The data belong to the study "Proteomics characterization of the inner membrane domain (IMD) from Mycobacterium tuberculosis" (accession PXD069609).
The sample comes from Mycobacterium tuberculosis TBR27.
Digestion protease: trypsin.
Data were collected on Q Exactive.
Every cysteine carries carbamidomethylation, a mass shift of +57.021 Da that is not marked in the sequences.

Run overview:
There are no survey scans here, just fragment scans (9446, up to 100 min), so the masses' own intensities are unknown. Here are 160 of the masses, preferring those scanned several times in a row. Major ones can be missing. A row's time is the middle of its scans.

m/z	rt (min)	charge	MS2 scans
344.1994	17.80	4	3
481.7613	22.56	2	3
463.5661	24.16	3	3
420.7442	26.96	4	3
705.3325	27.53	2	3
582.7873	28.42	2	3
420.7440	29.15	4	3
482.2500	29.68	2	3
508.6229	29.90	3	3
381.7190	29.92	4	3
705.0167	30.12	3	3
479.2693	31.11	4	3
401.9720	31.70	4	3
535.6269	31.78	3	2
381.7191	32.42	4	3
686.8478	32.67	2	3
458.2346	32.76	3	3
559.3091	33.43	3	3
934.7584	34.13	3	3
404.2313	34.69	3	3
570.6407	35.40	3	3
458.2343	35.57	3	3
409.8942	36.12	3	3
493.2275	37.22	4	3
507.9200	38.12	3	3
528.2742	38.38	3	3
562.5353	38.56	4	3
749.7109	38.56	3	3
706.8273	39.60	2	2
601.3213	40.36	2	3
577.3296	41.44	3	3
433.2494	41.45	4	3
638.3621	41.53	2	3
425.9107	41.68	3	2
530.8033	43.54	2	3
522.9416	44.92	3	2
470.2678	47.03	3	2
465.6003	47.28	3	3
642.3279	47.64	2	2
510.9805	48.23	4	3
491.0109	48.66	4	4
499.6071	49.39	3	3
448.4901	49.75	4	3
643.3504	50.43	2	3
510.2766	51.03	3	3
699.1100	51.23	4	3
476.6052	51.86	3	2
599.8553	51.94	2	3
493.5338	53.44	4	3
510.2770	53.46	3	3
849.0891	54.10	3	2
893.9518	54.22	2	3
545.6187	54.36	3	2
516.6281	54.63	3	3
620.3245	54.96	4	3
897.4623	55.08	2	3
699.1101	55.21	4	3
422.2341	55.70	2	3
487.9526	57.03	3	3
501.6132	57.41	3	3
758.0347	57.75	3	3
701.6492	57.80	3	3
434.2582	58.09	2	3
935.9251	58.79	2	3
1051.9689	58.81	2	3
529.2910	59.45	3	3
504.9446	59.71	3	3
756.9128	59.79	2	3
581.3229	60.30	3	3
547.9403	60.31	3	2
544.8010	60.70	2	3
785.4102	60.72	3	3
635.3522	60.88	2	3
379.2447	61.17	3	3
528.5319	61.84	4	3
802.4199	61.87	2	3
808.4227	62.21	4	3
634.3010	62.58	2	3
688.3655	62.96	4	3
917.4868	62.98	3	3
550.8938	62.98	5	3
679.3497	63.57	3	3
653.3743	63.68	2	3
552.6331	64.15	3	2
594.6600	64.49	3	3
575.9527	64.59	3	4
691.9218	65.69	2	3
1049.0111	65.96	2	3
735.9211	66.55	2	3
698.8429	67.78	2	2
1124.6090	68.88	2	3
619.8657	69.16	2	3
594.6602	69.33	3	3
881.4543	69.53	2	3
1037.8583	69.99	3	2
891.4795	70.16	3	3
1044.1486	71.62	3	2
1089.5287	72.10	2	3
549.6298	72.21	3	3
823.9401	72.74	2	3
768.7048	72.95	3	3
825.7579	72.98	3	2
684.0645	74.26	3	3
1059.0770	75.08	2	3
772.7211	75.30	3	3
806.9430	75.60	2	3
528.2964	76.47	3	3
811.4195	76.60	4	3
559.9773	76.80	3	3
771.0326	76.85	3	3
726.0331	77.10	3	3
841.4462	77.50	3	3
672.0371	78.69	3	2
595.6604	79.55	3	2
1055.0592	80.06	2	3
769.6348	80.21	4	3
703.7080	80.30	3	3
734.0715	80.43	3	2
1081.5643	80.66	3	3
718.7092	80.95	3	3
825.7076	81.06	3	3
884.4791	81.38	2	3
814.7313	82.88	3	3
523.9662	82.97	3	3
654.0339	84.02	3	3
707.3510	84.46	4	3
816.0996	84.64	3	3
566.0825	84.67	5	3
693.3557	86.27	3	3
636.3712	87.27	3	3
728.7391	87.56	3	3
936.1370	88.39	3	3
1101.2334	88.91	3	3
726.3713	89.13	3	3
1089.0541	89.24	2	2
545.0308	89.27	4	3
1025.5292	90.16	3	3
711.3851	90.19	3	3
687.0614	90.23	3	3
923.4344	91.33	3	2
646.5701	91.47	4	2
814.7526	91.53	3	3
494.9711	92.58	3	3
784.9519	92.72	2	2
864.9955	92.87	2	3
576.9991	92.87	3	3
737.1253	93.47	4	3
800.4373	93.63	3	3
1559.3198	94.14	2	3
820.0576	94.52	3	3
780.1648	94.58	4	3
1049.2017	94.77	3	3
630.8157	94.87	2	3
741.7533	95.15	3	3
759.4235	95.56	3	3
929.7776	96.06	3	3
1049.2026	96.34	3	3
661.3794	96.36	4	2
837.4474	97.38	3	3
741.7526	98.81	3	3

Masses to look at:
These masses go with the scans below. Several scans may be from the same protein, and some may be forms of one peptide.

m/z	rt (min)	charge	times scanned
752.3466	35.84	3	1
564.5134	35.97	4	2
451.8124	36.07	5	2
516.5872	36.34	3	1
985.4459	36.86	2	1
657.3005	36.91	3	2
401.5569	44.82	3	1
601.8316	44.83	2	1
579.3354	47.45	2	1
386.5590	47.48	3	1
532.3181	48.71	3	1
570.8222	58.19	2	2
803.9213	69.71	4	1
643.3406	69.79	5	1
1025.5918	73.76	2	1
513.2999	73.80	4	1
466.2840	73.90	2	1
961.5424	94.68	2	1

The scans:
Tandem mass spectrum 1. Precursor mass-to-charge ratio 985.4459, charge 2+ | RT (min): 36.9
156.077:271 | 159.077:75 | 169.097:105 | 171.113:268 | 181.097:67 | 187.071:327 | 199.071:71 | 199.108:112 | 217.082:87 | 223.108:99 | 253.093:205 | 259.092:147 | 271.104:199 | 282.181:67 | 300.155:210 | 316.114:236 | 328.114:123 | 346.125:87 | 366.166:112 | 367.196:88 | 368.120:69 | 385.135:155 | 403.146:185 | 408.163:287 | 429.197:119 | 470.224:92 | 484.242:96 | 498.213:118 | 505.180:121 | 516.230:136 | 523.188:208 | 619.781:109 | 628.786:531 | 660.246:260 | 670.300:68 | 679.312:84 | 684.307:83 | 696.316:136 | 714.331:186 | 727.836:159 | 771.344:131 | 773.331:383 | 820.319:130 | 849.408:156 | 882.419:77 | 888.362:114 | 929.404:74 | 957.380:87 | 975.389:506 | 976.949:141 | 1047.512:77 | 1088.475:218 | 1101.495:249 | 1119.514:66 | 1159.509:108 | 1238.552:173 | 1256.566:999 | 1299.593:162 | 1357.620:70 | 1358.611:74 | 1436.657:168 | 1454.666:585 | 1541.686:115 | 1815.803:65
Fragment annotation: 156.077 [y1], 159.077 [internal-GE-CO], 169.097 [internal-PA], 171.113 [b2], 181.097 [internal-PT-H2O], 187.071 [internal-GE], 199.071 [internal-ES-H2O], 199.108 [internal-PT], 217.082 [internal-ES], 253.093 [y2-H2O], 259.092 [internal-EE], 271.104 [y2], 282.181 [internal-PAI], 300.155 [b3], 316.114 [internal-GEE], 328.114 [internal-EES-H2O], 346.125 [internal-EES], 367.196 [internal-PTPA], 368.120 [internal-DHD], 403.146 [internal-GEES], 408.163 [y3], 429.197 [b4], 484.242 [internal-PAISD], 505.180 [y4-H2O], 516.230 [b5], 523.188 [y4], 619.781 [y11-H2O++], 628.786 [y11++], 660.246 [y5], 670.300 [y12-H2O++], 679.312 [y12++], 696.316 [b7-H2O], 714.331 [b7], 727.836 [y13++], 773.331 [y6], 882.419 [b9], 888.362 [y7], 957.380 [y8-H2O], 975.389 [y8], 1088.475 [y9], 1159.509 [y10], 1238.552 [y11-H2O], 1256.566 [y11], 1357.620 [y12], 1358.611 [y12 isotope], 1436.657 [y13-H2O], 1454.666 [y13], 1541.686 [y14]
Proposed peptides: {"IGEESPTPAISDLHDHDH": "secure"}

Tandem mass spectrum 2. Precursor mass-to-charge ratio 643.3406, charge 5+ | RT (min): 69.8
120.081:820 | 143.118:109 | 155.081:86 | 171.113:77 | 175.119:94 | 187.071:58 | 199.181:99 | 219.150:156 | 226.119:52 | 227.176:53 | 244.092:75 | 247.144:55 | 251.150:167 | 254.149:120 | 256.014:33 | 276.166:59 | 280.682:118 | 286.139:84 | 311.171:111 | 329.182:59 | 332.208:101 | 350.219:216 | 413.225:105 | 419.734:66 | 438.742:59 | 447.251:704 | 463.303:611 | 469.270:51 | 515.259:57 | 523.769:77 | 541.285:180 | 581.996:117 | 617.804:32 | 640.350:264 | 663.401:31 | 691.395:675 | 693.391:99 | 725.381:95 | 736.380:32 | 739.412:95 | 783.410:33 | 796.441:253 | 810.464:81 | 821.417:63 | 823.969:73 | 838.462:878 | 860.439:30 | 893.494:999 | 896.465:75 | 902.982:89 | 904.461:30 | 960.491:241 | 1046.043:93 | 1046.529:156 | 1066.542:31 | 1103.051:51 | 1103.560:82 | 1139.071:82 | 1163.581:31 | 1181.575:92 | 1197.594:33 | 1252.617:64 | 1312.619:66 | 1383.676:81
Fragment annotation: 120.081 [imm. F], 143.118 [internal-VA-CO], 155.081 [internal-PG], 171.113 [internal-VA], 175.119 [y1], 187.071 [internal-AD], 244.092 [internal-ADG], 247.144 [y6+++], 251.150 [b2], 254.149 [internal-PGV], 276.166 [y2], 280.682 [b5++], 286.139 [internal-VAD], 332.208 [b3-H2O], 350.219 [b3], 413.225 [y3], 419.734 [b7++], 438.742 [y8-NH3++], 447.251 [y8++], 463.303 [b4], 469.270 [b8++], 541.285 [y4], 640.350 [y5], 663.401 [a6], 691.395 [b6], 739.412 [y6], 796.441 [y7], 810.464 [a7], 838.462 [b7], 893.494 [y8], 902.982 [y16++], 960.491 [y17++], 1103.051 [y20++], 1103.560 [y20++ isotope]
Proposed peptides: {"HLVLPMFVADGIDEPRPITSMPGVVQHTR": "secure"}

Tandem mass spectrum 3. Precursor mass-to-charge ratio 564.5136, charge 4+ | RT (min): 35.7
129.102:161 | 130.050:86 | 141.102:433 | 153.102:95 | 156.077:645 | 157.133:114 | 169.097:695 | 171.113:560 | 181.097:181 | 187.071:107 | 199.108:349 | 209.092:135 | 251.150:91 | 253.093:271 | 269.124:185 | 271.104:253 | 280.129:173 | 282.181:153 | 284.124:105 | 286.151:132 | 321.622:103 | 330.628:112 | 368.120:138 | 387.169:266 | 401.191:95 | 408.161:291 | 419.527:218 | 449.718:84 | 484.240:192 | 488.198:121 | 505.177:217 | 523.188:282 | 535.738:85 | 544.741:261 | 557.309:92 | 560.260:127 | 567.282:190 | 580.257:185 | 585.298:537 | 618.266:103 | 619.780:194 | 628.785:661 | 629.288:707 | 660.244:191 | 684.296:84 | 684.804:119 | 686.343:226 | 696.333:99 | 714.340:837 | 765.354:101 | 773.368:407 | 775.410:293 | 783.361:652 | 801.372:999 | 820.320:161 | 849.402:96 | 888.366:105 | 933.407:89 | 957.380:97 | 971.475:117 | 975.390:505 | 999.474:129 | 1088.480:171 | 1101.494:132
Against scan 1, this peptide measures about 285.15 Da heavier. Recurring here: scan 1's y2, y3, y4, y5, y7, y8, y9 and y11++. Moved by the same mass: that scan's b3 to 585.298 (b5 here), b4 to 714.340 (b6 here), b5 to 801.372 (b7 here), b7 to 999.474 (b9 here).
Fragment annotation: 141.102 [internal-PA-CO], 156.077 [y1], 169.097 [internal-PA], 171.113 [internal-IG], 181.097 [internal-PT-H2O], 187.071 [internal-GE], 199.108 [internal-PT], 251.150 [internal-LH], 253.093 [y2-H2O], 269.124 [b2-NH3], 271.104 [y2], 282.181 [internal-PAI], 286.151 [b2], 321.622 [y5-H2O++], 330.628 [y5++], 368.120 [internal-DHD], 387.169 [y6++], 401.191 [b7++], 408.161 [y3], 419.527 [y11+++], 449.718 [b8++], 484.240 [internal-PAISD], 488.198 [y8++], 505.177 [y4-H2O], 523.188 [y4], 535.738 [y9-H2O++], 544.741 [y9++], 557.309 [a5], 560.260 [precursor-NH3++++], 567.282 [b5-H2O], 580.257 [y10++], 585.298 [b5], 619.780 [y11-H2O++], 628.785 [y11++], 629.288 [y11++ isotope], 660.244 [y5], 686.343 [a6], 696.333 [b6-H2O], 714.340 [b6], 773.368 [a7], 783.361 [b7-H2O], 801.372 [b7], 888.366 [y7], 957.380 [y8-H2O], 971.475 [a9], 975.390 [y8], 999.474 [b9], 1088.480 [y9]
Proposed peptides: {"ERIGEESPTPAISDLHDHDH": "secure"}

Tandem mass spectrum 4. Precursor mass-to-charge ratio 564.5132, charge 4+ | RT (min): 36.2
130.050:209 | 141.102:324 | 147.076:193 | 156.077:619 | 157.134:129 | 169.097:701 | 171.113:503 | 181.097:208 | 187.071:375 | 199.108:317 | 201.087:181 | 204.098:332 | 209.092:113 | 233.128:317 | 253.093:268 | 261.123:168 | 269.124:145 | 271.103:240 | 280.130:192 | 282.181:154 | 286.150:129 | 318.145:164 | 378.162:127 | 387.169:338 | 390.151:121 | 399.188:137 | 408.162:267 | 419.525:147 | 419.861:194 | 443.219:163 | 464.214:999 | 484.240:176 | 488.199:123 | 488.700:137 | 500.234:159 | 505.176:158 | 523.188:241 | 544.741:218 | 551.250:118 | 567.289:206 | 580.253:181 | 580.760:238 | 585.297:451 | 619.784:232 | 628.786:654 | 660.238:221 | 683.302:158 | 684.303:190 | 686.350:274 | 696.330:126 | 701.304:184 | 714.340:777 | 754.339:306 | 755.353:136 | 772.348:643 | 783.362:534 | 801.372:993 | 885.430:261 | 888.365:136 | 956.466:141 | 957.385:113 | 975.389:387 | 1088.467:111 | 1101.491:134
The same precursor as scan 3. Shared peaks include that scan's y7, y8, y8++, y9, y9++, y10++, y11++ and y11+++.
Fragment annotation: 141.102 [internal-PA-CO], 156.077 [y1], 169.097 [internal-PA], 171.113 [internal-IG], 181.097 [internal-PT-H2O], 187.071 [internal-GE], 199.108 [internal-PT], 253.093 [y2-H2O], 269.124 [b2-NH3], 271.103 [y2], 282.181 [internal-PAI], 286.150 [b2], 378.162 [y6-H2O++], 387.169 [y6++], 390.151 [y3-H2O], 408.162 [y3], 419.525 [y11+++], 419.861 [y11+++ isotope], 484.240 [internal-PAISD], 488.199 [y8++], 488.700 [y8++ isotope], 500.234 [b9++], 505.176 [y4-H2O], 523.188 [y4], 544.741 [y9++], 567.289 [b5-H2O], 580.253 [y10++], 580.760 [y10++ isotope], 585.297 [b5], 619.784 [y11-H2O++], 628.786 [y11++], 686.350 [a6], 696.330 [b6-H2O], 714.340 [b6], 783.362 [b7-H2O], 801.372 [b7], 888.365 [y7], 957.385 [y8-H2O], 975.389 [y8], 1088.467 [y9]
Proposed peptides: {"ERIGEESPTPAISDLHDHDH": "secure"}

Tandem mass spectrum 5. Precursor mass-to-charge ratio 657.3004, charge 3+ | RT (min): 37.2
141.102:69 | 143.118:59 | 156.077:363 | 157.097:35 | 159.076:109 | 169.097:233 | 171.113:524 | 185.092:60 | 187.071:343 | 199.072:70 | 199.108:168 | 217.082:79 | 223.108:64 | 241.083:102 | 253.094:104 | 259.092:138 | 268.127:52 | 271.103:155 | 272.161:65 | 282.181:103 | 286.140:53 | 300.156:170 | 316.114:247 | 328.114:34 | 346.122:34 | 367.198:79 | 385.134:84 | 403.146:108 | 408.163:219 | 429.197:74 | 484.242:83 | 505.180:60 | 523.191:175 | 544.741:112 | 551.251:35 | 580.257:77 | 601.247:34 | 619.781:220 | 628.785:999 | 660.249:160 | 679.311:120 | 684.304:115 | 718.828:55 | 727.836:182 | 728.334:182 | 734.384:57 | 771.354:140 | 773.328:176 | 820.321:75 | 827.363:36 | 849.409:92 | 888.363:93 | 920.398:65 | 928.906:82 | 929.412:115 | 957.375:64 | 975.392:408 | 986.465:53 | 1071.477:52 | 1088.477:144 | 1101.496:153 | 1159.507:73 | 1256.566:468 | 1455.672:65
Same neutral mass as scan 1, at another charge and at about the same time. Shared peaks include that scan's y7, y8, y9, y10, y11, y11++, y12++ and y13++.
Fragment annotation: 141.102 [internal-PA-CO], 143.118 [a2], 156.077 [y1], 157.097 [internal-SP-CO], 159.076 [internal-GE-CO], 169.097 [internal-PA], 171.113 [b2], 185.092 [internal-SP], 187.071 [internal-GE], 199.072 [internal-ES-H2O], 199.108 [internal-PT], 217.082 [internal-ES], 241.083 [internal-EE-H2O], 253.094 [y2-H2O], 259.092 [internal-EE], 268.127 [internal-SPT-H2O], 271.103 [y2], 272.161 [a3], 282.181 [internal-PAI], 286.140 [internal-SPT], 300.156 [b3], 316.114 [internal-GEE], 328.114 [internal-EES-H2O], 346.122 [internal-EES], 367.198 [internal-PTPA], 403.146 [internal-GEES], 408.163 [y3], 429.197 [b4], 484.242 [internal-PAISD], 505.180 [y4-H2O], 523.191 [y4], 544.741 [y9++], 580.257 [y10++], 619.781 [y11-H2O++], 628.785 [y11++], 660.249 [y5], 679.311 [y12++], 718.828 [y13-H2O++], 727.836 [y13++], 728.334 [y13++ isotope], 771.354 [y14++], 773.328 [y6], 888.363 [y7], 928.906 [y17++], 929.412 [y17++ isotope], 957.375 [y8-H2O], 975.392 [y8], 1088.477 [y9], 1159.507 [y10], 1256.566 [y11]
Proposed peptides: {"IGEESPTPAISDLHDHDH": "secure"}

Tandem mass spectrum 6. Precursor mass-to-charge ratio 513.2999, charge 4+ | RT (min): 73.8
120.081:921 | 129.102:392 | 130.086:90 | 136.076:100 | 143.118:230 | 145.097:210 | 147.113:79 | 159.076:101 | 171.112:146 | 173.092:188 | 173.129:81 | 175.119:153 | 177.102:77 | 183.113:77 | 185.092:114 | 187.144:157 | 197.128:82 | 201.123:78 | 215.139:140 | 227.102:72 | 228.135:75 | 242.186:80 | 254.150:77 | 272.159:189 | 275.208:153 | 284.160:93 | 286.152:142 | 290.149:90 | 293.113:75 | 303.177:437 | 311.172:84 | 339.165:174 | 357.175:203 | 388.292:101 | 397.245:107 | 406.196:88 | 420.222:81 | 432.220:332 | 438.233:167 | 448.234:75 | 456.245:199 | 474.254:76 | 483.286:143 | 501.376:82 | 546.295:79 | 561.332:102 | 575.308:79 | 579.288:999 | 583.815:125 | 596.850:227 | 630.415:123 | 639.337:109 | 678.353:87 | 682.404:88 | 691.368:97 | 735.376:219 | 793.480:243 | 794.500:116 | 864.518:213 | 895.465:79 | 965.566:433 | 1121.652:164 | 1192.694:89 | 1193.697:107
Fragment annotation: 129.102 [y1-H2O], 130.086 [y1-NH3], 136.076 [imm. Y], 145.097 [a2], 147.113 [y1], 173.092 [b2], 228.135 [internal-AGV], 254.150 [internal-ITG-H2O], 272.159 [internal-ITG], 275.208 [y2], 357.175 [b4-H2O], 388.292 [y3], 397.245 [y6++], 406.196 [internal-YEI], 456.245 [b5-H2O], 474.254 [b5], 483.286 [y8++], 501.376 [y4], 561.332 [y10++], 596.850 [y11++], 630.415 [y5], 793.480 [y6], 864.518 [y7], 965.566 [y8], 1121.652 [y10], 1192.694 [y11], 1193.697 [y11 isotope]
Proposed peptides: {"ATTTVITGLAGVTAYEILKK": "secure"}
Likely interfering peptide: AVHKGDSVTITGFGVFEQR [z=4] - 171.112 [b2], 175.119 [y1], 303.177 [y2], 432.220 [y3], 579.288 [y4], 678.353 [y5], 735.376 [y6], 895.465 [b9]

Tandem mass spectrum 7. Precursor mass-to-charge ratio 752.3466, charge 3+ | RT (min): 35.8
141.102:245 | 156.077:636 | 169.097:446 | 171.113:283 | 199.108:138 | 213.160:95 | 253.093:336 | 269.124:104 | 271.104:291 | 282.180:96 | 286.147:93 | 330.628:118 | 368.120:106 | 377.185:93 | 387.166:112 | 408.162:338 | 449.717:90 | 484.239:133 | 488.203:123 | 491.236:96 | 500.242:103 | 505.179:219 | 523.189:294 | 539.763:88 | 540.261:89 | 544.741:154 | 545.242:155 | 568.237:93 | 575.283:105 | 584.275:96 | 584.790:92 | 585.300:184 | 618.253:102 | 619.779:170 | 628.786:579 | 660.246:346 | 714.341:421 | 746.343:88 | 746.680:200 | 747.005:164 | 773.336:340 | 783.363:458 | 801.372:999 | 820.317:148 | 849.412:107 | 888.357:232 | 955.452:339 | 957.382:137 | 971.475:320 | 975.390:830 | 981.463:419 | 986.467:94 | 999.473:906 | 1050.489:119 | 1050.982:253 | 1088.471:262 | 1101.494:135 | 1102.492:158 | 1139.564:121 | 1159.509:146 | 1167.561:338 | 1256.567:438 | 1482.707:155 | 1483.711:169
The same neutral mass as scan 4, in a different charge state and at about the same time. Recurring here: scan 4's y4, y6++, y7, y8, y8++, y9, y9++ and y11++.
Fragment annotation: 141.102 [internal-PA-CO], 156.077 [y1], 169.097 [internal-PA], 171.113 [internal-IG], 199.108 [internal-PT], 253.093 [y2-H2O], 269.124 [b2-NH3], 271.104 [y2], 282.180 [internal-PAI], 286.147 [b2], 330.628 [y5++], 368.120 [internal-DHD], 387.166 [y6++], 408.162 [y3], 449.717 [b8++], 484.239 [internal-PAISD], 488.203 [y8++], 491.236 [b9-H2O++], 500.242 [b9++], 505.179 [y4-H2O], 523.189 [y4], 539.763 [b10-H2O++], 540.261 [b10-H2O++ isotope], 544.741 [y9++], 545.242 [y9++ isotope], 575.283 [b11-H2O++], 585.300 [b5], 619.779 [y11-H2O++], 628.786 [y11++], 660.246 [y5], 714.341 [b6], 746.343 [precursor-H2O+++], 746.680 [precursor-NH3+++], 747.005 [precursor-NH3+++ isotope], 773.336 [y6], 783.363 [b7-H2O], 801.372 [b7], 888.357 [y7], 957.382 [y8-H2O], 971.475 [a9], 975.390 [y8], 981.463 [b9-H2O], 999.473 [b9], 1050.489 [b19++], 1050.982 [b19++ isotope], 1088.471 [y9], 1139.564 [a11], 1159.509 [y10], 1167.561 [b11], 1256.567 [y11], 1482.707 [b14], 1483.711 [b14 isotope]
Proposed peptides: {"ERIGEESPTPAISDLHDHDH": "secure"}

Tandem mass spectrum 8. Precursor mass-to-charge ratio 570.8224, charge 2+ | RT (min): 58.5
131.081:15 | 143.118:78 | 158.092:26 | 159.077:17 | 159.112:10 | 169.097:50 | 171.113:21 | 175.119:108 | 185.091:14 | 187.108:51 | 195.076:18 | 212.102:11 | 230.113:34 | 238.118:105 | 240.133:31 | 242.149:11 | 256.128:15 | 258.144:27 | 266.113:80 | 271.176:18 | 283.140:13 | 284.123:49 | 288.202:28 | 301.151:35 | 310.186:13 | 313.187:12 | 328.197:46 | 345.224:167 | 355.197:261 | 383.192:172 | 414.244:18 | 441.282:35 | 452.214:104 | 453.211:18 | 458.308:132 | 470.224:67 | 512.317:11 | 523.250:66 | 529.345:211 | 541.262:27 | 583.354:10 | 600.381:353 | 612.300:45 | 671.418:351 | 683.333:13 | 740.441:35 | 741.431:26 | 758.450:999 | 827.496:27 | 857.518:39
Fragment annotation: 131.081 [internal-SA-CO], 143.118 [internal-AV-CO], 158.092 [y1-NH3], 159.077 [internal-SA], 159.112 [internal-VS-CO], 169.097 [internal-VS-H2O], 171.113 [internal-AV], 175.119 [y1], 185.091 [a2], 187.108 [internal-VS], 195.076 [b2-H2O], 212.102 [internal-SAA-H2O], 230.113 [internal-SAA], 240.133 [internal-AVS-H2O], 242.149 [internal-ALG], 256.128 [a3], 258.144 [internal-AVS], 266.113 [b3-H2O], 271.176 [y2-NH3], 284.123 [b3], 288.202 [y2], 301.151 [internal-SAAA], 313.187 [internal-AALG], 328.197 [y3-NH3], 345.224 [y3], 355.197 [a4], 383.192 [b4], 441.282 [y4-NH3], 452.214 [b5-H2O], 453.211 [b5-H2O isotope], 458.308 [y4], 470.224 [b5], 512.317 [y5-NH3], 523.250 [b6-H2O], 529.345 [y5], 541.262 [b6], 583.354 [y6-NH3], 600.381 [y6], 612.300 [b7], 671.418 [y7], 683.333 [b8], 740.441 [y8-H2O], 758.450 [y8], 857.518 [y9]
Proposed peptides: {"[Gln->pyro-Glu]-QTAVSAAALGLR": "secure"}

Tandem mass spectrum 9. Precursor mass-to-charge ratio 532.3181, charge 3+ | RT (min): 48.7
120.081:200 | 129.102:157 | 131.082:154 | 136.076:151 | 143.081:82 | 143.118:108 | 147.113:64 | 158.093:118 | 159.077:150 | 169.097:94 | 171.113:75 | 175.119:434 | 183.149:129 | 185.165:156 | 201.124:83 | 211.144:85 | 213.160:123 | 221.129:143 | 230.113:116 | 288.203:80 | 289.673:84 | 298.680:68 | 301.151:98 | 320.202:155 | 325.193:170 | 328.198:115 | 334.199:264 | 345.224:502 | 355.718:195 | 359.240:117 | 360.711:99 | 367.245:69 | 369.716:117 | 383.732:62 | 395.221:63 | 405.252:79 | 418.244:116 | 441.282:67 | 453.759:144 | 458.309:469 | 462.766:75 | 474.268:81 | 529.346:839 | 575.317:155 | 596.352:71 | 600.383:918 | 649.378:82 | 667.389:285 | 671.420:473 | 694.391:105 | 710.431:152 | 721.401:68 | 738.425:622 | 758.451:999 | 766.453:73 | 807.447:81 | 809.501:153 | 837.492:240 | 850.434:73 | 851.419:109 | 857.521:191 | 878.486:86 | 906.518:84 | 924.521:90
Against scan 8, the neutral mass is about 454.30 Da heavier. Shared peaks include scan 8's y2, y3, y4, y5, y6, y7, y8 and y9. Moved by the same mass: that scan's b3 to 738.425 (b7 here), b4 to 837.492 (b8 here), b5 to 924.521 (b9 here).
Fragment annotation: 131.082 [internal-SA-CO], 143.081 [internal-AA], 143.118 [internal-AV-CO], 158.093 [y1-NH3], 159.077 [internal-SA], 169.097 [b2], 171.113 [internal-AV], 175.119 [y1], 183.149 [internal-PL-CO], 211.144 [internal-PL], 230.113 [internal-QT], 288.203 [y2], 301.151 [internal-QTA], 325.193 [b6-H2O++], 328.198 [y3-NH3], 334.199 [b6++], 345.224 [y3], 360.711 [b7-H2O++], 367.245 [internal-PLR], 369.716 [b7++], 441.282 [y4-NH3], 453.759 [b9-H2O++], 458.309 [y4], 462.766 [b9++], 529.346 [y5], 596.352 [internal-PLRQT], 600.383 [y6], 649.378 [b6-H2O], 667.389 [b6], 671.420 [y7], 710.431 [a7], 721.401 [b7-NH3], 738.425 [b7], 758.451 [y8], 809.501 [a8], 837.492 [b8], 857.521 [y9], 906.518 [b9-H2O], 924.521 [b9]
Proposed peptides: {"APLRQTAVSAAALGLR": "secure"}

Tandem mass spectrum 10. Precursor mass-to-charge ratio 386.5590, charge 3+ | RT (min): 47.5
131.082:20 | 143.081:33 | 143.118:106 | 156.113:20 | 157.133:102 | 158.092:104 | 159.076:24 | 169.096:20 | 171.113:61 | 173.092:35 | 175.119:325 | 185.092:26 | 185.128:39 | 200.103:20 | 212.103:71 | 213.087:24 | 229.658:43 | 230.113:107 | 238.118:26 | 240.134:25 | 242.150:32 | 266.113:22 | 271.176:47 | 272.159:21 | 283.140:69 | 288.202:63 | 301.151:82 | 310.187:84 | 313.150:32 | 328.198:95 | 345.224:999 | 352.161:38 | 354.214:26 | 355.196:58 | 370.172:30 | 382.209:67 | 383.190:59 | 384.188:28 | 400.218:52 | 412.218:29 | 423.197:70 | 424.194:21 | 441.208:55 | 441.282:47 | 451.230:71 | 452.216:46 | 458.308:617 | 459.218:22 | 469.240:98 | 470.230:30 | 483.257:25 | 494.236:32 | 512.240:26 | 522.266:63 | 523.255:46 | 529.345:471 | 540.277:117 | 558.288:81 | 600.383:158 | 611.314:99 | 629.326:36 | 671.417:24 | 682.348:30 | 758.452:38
Against scan 8, this peptide measures about 17.02 Da heavier. Recurring here: that scan's y1, y2, y3, y4, y5, y6, y7 and y8. Moved by the same mass: scan 8's b3 to 301.151, b4 to 400.218, b6 to 558.288, b7 to 629.326.
Fragment annotation: 131.082 [internal-SA-CO], 143.081 [internal-AA], 143.118 [internal-AV-CO], 157.133 [internal-AL-CO], 158.092 [y1-NH3], 159.076 [internal-SA], 171.113 [internal-AV], 173.092 [internal-TA], 175.119 [y1], 185.128 [internal-AL], 212.103 [b2-H2O], 213.087 [b2-NH3], 229.658 [y4++], 230.113 [b2], 242.150 [internal-ALG], 271.176 [y2-NH3], 272.159 [internal-TAV], 283.140 [b3-H2O], 288.202 [y2], 301.151 [b3], 310.187 [y10+++], 328.198 [y3-NH3], 345.224 [y3], 382.209 [b4-H2O], 383.190 [b4-NH3], 384.188 [b4-NH3 isotope], 400.218 [b4], 441.282 [y4-NH3], 458.308 [y4], 469.240 [b5-H2O], 529.345 [y5], 540.277 [b6-H2O], 558.288 [b6], 600.383 [y6], 611.314 [b7-H2O], 629.326 [b7], 671.417 [y7], 682.348 [b8-H2O], 758.452 [y8]
Proposed peptides: {"QTAVSAAALGLR": "secure"}

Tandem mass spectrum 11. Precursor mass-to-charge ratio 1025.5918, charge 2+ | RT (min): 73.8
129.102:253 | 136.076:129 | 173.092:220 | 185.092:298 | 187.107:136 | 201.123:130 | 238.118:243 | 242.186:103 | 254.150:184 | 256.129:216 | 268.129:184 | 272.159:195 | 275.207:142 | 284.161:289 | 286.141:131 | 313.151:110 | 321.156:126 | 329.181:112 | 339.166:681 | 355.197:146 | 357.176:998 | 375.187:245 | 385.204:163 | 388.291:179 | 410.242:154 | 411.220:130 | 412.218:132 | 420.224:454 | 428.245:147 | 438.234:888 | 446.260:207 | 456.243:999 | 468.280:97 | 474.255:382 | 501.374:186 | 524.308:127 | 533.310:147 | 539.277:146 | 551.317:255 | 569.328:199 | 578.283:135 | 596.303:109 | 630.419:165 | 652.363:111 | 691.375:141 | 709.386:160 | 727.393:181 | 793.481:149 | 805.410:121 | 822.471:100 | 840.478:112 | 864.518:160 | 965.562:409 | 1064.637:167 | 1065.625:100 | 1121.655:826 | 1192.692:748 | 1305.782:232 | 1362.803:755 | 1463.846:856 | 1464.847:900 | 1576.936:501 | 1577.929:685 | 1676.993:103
The same neutral mass as scan 6, at another charge and at about the same time. The peaks in common include scan 6's y3, y4, y5, y6, y7, y8, y10 and y11.
Fragment annotation: 129.102 [y1-H2O], 136.076 [imm. Y], 173.092 [b2], 201.123 [internal-TV], 242.186 [internal-LK], 254.150 [internal-ITG-H2O], 256.129 [b3-H2O], 272.159 [internal-ITG], 275.207 [y2], 329.181 [internal-AGVT], 357.176 [b4-H2O], 375.187 [b4], 388.291 [y3], 446.260 [a5], 456.243 [b5-H2O], 474.255 [b5], 501.374 [y4], 569.328 [b6-H2O], 630.419 [y5], 727.393 [b8-H2O], 793.481 [y6], 840.478 [b9-H2O], 864.518 [y7], 965.562 [y8], 1064.637 [y9], 1065.625 [y9 isotope], 1121.655 [y10], 1192.692 [y11], 1305.782 [y12], 1362.803 [y13], 1463.846 [y14], 1464.847 [y14 isotope], 1576.936 [y15], 1577.929 [y15 isotope]
Proposed peptides: {"ATTTVITGLAGVTAYEILKK": "secure"}

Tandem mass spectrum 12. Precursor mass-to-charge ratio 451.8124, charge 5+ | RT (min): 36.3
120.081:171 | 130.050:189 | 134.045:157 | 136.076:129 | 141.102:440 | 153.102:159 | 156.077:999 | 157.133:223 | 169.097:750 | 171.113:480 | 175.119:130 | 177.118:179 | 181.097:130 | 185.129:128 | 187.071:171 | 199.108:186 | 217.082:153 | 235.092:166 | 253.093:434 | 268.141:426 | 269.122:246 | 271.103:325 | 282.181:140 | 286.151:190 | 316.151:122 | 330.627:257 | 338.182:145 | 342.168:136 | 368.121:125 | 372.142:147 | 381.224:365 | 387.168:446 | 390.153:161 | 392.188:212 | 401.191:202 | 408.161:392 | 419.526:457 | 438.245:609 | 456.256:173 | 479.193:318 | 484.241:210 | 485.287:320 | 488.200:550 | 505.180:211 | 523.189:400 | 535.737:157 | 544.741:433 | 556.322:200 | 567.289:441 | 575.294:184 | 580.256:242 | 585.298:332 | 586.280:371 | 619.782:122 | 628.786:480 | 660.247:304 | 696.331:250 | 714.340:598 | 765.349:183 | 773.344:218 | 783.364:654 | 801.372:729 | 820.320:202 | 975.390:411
Same neutral mass as scan 3, in a different charge state. The peaks in common include scan 3's y5++, y6++, y8, y8++, y9++, y10++, y11++ and y11+++.
Fragment annotation: 141.102 [internal-PA-CO], 156.077 [y1], 157.133 [internal-AI-CO], 169.097 [internal-PA], 171.113 [internal-IG], 181.097 [internal-PT-H2O], 185.129 [internal-AI], 187.071 [internal-GE], 199.108 [internal-PT], 217.082 [internal-ES], 253.093 [y2-H2O], 268.141 [b2-H2O], 269.122 [b2-NH3], 271.103 [y2], 282.181 [internal-PAI], 286.151 [b2], 316.151 [internal-ISD], 330.627 [y5++], 368.121 [internal-DHD], 381.224 [b3-H2O], 387.168 [y6++], 390.153 [y3-H2O], 392.188 [b7-H2O++], 401.191 [b7++], 408.161 [y3], 419.526 [y11+++], 438.245 [b4-H2O], 456.256 [b4], 479.193 [y8-H2O++], 484.241 [internal-PAISD], 488.200 [y8++], 505.180 [y4-H2O], 523.189 [y4], 535.737 [y9-H2O++], 544.741 [y9++], 567.289 [b5-H2O], 580.256 [y10++], 585.298 [b5], 619.782 [y11-H2O++], 628.786 [y11++], 660.247 [y5], 696.331 [b6-H2O], 714.340 [b6], 783.364 [b7-H2O], 801.372 [b7], 975.390 [y8]
Proposed peptides: {"ERIGEESPTPAISDLHDHDH": "secure"}

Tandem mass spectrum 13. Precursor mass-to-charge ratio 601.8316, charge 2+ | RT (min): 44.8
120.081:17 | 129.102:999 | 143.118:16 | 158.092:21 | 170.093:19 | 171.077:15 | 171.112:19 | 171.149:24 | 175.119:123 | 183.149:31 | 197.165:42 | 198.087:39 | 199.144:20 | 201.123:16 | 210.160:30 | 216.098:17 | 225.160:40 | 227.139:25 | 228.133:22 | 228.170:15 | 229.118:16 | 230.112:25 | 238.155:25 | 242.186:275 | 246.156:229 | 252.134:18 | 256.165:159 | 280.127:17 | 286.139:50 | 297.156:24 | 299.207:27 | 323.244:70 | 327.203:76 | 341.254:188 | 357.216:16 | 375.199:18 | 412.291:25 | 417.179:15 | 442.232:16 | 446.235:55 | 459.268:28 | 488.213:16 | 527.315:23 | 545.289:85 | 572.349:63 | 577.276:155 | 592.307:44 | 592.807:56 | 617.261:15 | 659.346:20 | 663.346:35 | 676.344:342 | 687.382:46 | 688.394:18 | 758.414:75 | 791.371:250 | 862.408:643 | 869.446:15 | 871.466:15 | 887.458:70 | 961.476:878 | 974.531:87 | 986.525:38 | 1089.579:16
Fragment annotation: 143.118 [internal-VA-CO], 158.092 [y1-NH3], 171.112 [internal-VA], 175.119 [y1], 225.160 [b2-NH3], 228.170 [internal-KV], 242.186 [b2], 246.156 [y2], 286.139 [internal-VAD], 299.207 [internal-KVA], 323.244 [b3-H2O], 341.254 [b3], 375.199 [y3], 412.291 [b4], 417.179 [internal-ADVM], 446.235 [y4], 527.315 [b5], 545.289 [y10++], 577.276 [y5], 676.344 [y6], 791.371 [y7], 862.408 [y8], 961.476 [y9], 1089.579 [y10]
Proposed peptides: {"LKVADVMAEAR": "secure"}

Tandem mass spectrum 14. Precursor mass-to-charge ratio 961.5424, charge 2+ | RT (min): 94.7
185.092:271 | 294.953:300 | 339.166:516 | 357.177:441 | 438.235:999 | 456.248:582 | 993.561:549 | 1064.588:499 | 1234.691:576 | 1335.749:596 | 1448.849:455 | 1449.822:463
Against scan 11, this peptide measures about 128.10 Da lighter. Shifted by that mass: that scan's y10 to 993.561 (y9 here), y11 to 1064.588 (y10 here), y13 to 1234.691 (y12 here), y14 to 1335.749 (y13 here), y15 to 1448.849 (y14 here).
Fragment annotation: 357.177 [b4-H2O], 456.248 [b5-H2O], 993.561 [y9], 1064.588 [y10], 1234.691 [y12], 1335.749 [y13], 1448.849 [y14]
Proposed peptides: {"ATTTVITGLAGVTAYEILK": "probable"}

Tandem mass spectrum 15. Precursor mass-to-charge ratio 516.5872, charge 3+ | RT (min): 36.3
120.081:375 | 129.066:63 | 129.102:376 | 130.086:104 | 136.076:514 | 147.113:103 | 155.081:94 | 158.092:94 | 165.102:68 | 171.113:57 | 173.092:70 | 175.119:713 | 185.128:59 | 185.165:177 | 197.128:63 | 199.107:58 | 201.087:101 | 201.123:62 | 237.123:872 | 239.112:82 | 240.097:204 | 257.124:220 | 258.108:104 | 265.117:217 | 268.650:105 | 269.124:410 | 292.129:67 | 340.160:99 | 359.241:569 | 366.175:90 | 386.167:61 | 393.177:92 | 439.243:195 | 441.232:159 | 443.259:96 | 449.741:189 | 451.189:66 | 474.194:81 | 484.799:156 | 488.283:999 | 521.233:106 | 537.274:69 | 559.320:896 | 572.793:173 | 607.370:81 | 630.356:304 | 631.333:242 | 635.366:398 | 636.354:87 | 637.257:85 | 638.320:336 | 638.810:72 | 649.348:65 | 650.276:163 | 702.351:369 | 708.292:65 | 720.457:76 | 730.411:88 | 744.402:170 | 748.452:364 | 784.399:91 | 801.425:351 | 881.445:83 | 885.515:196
Fragment annotation: 136.076 [imm. Y], 155.081 [internal-PG], 158.092 [y1-NH3], 173.092 [internal-AE-CO], 175.119 [y1], 185.128 [internal-AL], 201.087 [internal-AE], 237.123 [a2], 240.097 [internal-QE-H2O], 257.124 [internal-QQ], 258.108 [internal-QE], 265.117 [b2], 269.124 [internal-PGN], 292.129 [internal-YQ], 340.160 [internal-PGNA], 359.241 [y3], 386.167 [internal-QQE], 393.177 [b3], 441.232 [y9-NH3++], 449.741 [y9++], 488.283 [y4], 521.233 [b4], 559.320 [y5], 630.356 [y6], 650.276 [b5], 744.402 [y7], 784.399 [y8-NH3], 801.425 [y8], 881.445 [y9-NH3]
Proposed peptides: {"TYQQEPGNAAEALR": "secure"}

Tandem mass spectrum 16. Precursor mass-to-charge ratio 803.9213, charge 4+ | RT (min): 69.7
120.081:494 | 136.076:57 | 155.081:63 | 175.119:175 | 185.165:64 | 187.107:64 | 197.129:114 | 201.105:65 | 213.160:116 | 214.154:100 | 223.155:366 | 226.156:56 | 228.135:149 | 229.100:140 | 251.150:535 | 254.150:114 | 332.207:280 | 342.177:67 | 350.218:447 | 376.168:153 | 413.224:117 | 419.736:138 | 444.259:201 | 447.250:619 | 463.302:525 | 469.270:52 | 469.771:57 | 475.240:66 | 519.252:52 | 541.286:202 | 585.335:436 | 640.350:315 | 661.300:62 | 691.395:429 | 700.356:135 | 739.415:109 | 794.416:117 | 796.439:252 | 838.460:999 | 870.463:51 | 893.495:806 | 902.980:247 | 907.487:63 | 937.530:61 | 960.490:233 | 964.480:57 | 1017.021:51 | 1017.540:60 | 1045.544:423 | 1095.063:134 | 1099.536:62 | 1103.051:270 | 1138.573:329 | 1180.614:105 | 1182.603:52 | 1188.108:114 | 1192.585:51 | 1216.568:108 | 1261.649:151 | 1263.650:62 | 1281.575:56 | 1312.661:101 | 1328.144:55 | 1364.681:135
Same neutral mass as scan 2, at another charge and at about the same time. Shared peaks include scan 2's y5, y6, y7, y8, y8++, y16++, y17++ and y20++.
Fragment annotation: 120.081 [imm. F], 155.081 [internal-PG], 175.119 [y1], 185.165 [internal-LV-CO], 201.105 [internal-PM-CO], 213.160 [internal-LV], 223.155 [a2], 228.135 [internal-VQ], 229.100 [internal-PM], 251.150 [b2], 254.150 [internal-PGV], 332.207 [b3-H2O], 350.218 [b3], 376.168 [internal-PMF], 413.224 [y3], 419.736 [b7++], 447.250 [y8++], 463.302 [b4], 469.270 [b8++], 469.771 [b8++ isotope], 475.240 [internal-PMFV], 541.286 [y4], 640.350 [y5], 661.300 [internal-PMFVAD], 691.395 [b6], 739.415 [y6], 796.439 [y7], 838.460 [b7], 893.495 [y8], 902.980 [y16++], 937.530 [b8], 960.490 [y17++], 1017.021 [y18++], 1017.540 [y18++ isotope], 1045.544 [y19++], 1095.063 [b20++], 1103.051 [y20++], 1138.573 [y21++], 1180.614 [b11], 1188.108 [y22++], 1261.649 [y23++]
Proposed peptides: {"HLVLPMFVADGIDEPRPITSMPGVVQHTR": "secure"}

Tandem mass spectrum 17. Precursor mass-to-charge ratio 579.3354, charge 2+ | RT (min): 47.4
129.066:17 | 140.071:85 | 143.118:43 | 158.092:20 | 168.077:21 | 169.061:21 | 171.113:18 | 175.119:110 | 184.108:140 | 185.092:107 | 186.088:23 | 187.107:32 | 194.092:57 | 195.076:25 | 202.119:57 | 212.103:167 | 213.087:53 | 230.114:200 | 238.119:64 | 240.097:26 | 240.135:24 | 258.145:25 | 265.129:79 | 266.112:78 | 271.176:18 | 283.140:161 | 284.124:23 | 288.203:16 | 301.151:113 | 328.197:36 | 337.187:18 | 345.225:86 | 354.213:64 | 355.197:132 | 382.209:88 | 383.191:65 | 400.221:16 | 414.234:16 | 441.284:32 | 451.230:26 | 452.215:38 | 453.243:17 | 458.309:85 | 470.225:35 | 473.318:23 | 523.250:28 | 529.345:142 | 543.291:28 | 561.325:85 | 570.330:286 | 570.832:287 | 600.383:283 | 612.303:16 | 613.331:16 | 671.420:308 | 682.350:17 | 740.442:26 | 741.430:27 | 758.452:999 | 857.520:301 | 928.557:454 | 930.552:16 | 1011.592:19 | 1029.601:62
Same neutral mass as scan 10, in a different charge state and at about the same time. Recurring here: scan 10's y1, y2, y3, y4, y5, y6, y7 and y8.
Fragment annotation: 143.118 [internal-AV-CO], 158.092 [y1-NH3], 171.113 [internal-AV], 175.119 [y1], 187.107 [internal-VS], 202.119 [a2], 212.103 [b2-H2O], 213.087 [b2-NH3], 230.114 [b2], 240.135 [internal-AVS-H2O], 258.145 [internal-AVS], 271.176 [y2-NH3], 283.140 [b3-H2O], 284.124 [b3-NH3], 288.203 [y2], 301.151 [b3], 328.197 [y3-NH3], 345.225 [y3], 382.209 [b4-H2O], 383.191 [b4-NH3], 400.221 [b4], 441.284 [y4-NH3], 458.309 [y4], 470.225 [b5-NH3], 529.345 [y5], 570.330 [precursor-H2O++], 570.832 [precursor-H2O++ isotope], 600.383 [y6], 612.303 [b7-NH3], 671.420 [y7], 682.350 [b8-H2O], 740.442 [y8-H2O], 741.430 [y8-NH3], 758.452 [y8], 857.520 [y9], 928.557 [y10], 1011.592 [y11-H2O], 1029.601 [y11]
Proposed peptides: {"QTAVSAAALGLR": "secure"}

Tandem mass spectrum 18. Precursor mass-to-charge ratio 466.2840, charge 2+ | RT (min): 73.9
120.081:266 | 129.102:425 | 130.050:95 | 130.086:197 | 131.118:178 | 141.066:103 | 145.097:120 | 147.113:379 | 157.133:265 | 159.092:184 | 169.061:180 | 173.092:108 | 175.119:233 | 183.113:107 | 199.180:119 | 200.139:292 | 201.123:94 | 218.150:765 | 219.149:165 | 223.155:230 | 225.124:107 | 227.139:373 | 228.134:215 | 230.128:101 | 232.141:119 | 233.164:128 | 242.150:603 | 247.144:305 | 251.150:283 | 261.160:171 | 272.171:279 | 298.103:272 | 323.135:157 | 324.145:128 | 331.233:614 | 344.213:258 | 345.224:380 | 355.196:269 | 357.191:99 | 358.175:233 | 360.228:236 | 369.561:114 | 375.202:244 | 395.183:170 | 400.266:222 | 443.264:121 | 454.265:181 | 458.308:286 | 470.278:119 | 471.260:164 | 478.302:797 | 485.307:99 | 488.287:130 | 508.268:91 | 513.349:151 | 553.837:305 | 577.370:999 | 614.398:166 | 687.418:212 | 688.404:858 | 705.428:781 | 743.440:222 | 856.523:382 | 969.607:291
Fragment annotation: 120.081 [imm. F], 129.102 [y1-H2O], 130.086 [y1-NH3], 147.113 [y1], 200.139 [y2-H2O], 201.123 [y2-NH3], 218.150 [y2], 219.149 [y2 isotope], 227.139 [b2], 331.233 [y3], 355.196 [b3], 360.228 [internal-VFL], 375.202 [internal-QVF], 454.265 [b4], 478.302 [y4], 488.287 [internal-IQVF], 577.370 [y5], 688.404 [y6-NH3], 705.428 [y6]
Proposed peptides: {"[Acetyl]-AIQVFLAK": "secure"}

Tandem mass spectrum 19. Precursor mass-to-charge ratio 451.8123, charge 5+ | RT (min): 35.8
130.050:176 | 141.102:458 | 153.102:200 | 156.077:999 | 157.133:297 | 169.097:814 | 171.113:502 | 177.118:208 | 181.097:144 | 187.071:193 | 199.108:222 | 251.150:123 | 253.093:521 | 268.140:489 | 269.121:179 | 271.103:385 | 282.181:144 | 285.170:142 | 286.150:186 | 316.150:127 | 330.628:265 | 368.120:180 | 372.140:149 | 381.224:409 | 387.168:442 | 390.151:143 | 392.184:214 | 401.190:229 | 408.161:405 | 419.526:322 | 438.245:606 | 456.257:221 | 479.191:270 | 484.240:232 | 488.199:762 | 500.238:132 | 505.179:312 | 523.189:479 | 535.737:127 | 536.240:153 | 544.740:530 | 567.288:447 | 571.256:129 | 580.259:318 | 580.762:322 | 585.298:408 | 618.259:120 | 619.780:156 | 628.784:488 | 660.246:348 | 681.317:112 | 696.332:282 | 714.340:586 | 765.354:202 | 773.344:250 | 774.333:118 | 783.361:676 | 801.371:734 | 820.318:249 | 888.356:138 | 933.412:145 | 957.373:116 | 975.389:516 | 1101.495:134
The same neutral mass as scan 3, at another charge and at about the same time. Recurring here: scan 3's y6++, y7, y8, y8++, y9++, y10++, y11++ and y11+++.
Fragment annotation: 141.102 [internal-PA-CO], 156.077 [y1], 169.097 [internal-PA], 171.113 [internal-IG], 181.097 [internal-PT-H2O], 187.071 [internal-GE], 199.108 [internal-PT], 251.150 [internal-LH], 253.093 [y2-H2O], 268.140 [b2-H2O], 269.121 [b2-NH3], 271.103 [y2], 282.181 [internal-PAI], 286.150 [b2], 316.150 [internal-ISD], 330.628 [y5++], 368.120 [internal-DHD], 381.224 [b3-H2O], 387.168 [y6++], 390.151 [y3-H2O], 392.184 [b7-H2O++], 401.190 [b7++], 408.161 [y3], 419.526 [y11+++], 438.245 [b4-H2O], 456.257 [b4], 479.191 [y8-H2O++], 484.240 [internal-PAISD], 488.199 [y8++], 500.238 [b9++], 505.179 [y4-H2O], 523.189 [y4], 535.737 [y9-H2O++], 536.240 [y9-H2O++ isotope], 544.740 [y9++], 567.288 [b5-H2O], 571.256 [y10-H2O++], 580.259 [y10++], 580.762 [y10++ isotope], 585.298 [b5], 619.780 [y11-H2O++], 628.784 [y11++], 660.246 [y5], 696.332 [b6-H2O], 714.340 [b6], 783.361 [b7-H2O], 801.371 [b7], 888.356 [y7], 957.373 [y8-H2O], 975.389 [y8]
Proposed peptides: {"ERIGEESPTPAISDLHDHDH": "secure"}

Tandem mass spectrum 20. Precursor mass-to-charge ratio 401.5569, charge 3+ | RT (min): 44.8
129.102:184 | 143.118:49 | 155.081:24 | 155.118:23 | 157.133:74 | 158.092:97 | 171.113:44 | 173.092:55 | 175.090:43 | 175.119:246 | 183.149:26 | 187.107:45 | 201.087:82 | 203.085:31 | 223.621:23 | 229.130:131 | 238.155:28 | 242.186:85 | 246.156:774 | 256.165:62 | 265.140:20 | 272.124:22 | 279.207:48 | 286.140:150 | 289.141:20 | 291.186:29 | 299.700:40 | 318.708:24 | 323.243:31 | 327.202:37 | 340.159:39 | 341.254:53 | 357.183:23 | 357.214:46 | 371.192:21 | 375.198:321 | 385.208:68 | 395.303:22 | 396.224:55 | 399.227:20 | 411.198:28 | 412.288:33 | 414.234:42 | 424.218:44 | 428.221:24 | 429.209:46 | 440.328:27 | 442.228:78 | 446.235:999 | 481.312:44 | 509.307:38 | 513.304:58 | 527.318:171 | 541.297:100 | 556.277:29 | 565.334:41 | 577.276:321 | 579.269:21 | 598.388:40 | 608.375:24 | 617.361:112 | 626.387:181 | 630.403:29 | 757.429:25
The same neutral mass as scan 13, at another charge and at about the same time. Recurring here: scan 13's b3, b4, b5, y1, y2, y3, y4 and y5.
Fragment annotation: 143.118 [internal-VA-CO], 158.092 [y1-NH3], 171.113 [internal-VA], 173.092 [internal-AE-CO], 175.090 [internal-MA-CO], 175.119 [y1], 201.087 [internal-AE], 203.085 [internal-MA], 223.621 [y4++], 229.130 [y2-NH3], 242.186 [b2], 246.156 [y2], 272.124 [internal-AEA], 286.140 [internal-VAD], 289.141 [y5++], 323.243 [b3-H2O], 341.254 [b3], 357.183 [y3-H2O], 375.198 [y3], 385.208 [internal-VADV], 412.288 [b4], 414.234 [internal-KVAD], 428.221 [y4-H2O], 429.209 [y4-NH3], 446.235 [y4], 509.307 [b5-H2O], 527.318 [b5], 577.276 [y5], 598.388 [a6], 608.375 [b6-H2O], 626.387 [b6], 757.429 [b7]
Proposed peptides: {"LKVADVMAEAR": "secure"}

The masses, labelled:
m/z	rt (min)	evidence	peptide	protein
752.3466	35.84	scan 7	ERIGEESPTPAISDLHDHDH	IrpA
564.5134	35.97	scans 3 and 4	ERIGEESPTPAISDLHDHDH	IrpA
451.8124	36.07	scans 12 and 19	ERIGEESPTPAISDLHDHDH	IrpA
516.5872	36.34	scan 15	TYQQEPGNAAEALR	hemB
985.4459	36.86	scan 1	IGEESPTPAISDLHDHDH	IrpA
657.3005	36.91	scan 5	IGEESPTPAISDLHDHDH	IrpA
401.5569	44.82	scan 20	LKVADVMAEAR	IrpA
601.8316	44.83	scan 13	LKVADVMAEAR	IrpA
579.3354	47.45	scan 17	QTAVSAAALGLR	IrpA
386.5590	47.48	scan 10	QTAVSAAALGLR	IrpA
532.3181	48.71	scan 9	APLRQTAVSAAALGLR	IrpA
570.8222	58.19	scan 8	[Gln->pyro-Glu]-QTAVSAAALGLR	IrpA
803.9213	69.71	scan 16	HLVLPMFVADGIDEPRPITSMPGVVQHTR	hemB
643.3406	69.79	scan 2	HLVLPMFVADGIDEPRPITSMPGVVQHTR	hemB
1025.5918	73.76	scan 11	ATTTVITGLAGVTAYEILKK	IrpA
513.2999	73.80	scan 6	ATTTVITGLAGVTAYEILKK	IrpA
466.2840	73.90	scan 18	[Acetyl]-AIQVFLAK	IrpA
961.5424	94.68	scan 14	ATTTVITGLAGVTAYEILK	IrpA

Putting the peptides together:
- Scans 1, 3, 4, 5, 6, 7, 8, 9, 10, 11, 12, 13, 14, 17, 18, 19 and 20: 8 peptides of 10 kDa iron regulated protein Irp10 (IrpA, L7N4H1). These scans cover residues 2-29, 34-49 and 63-93 of its 93 residues.
- Scans 2, 15 and 16: 2 peptides of Delta-aminolevulinic acid dehydratase (hemB, P9WMP5). These scans cover residues 33-61 and 225-238 of its 329 residues.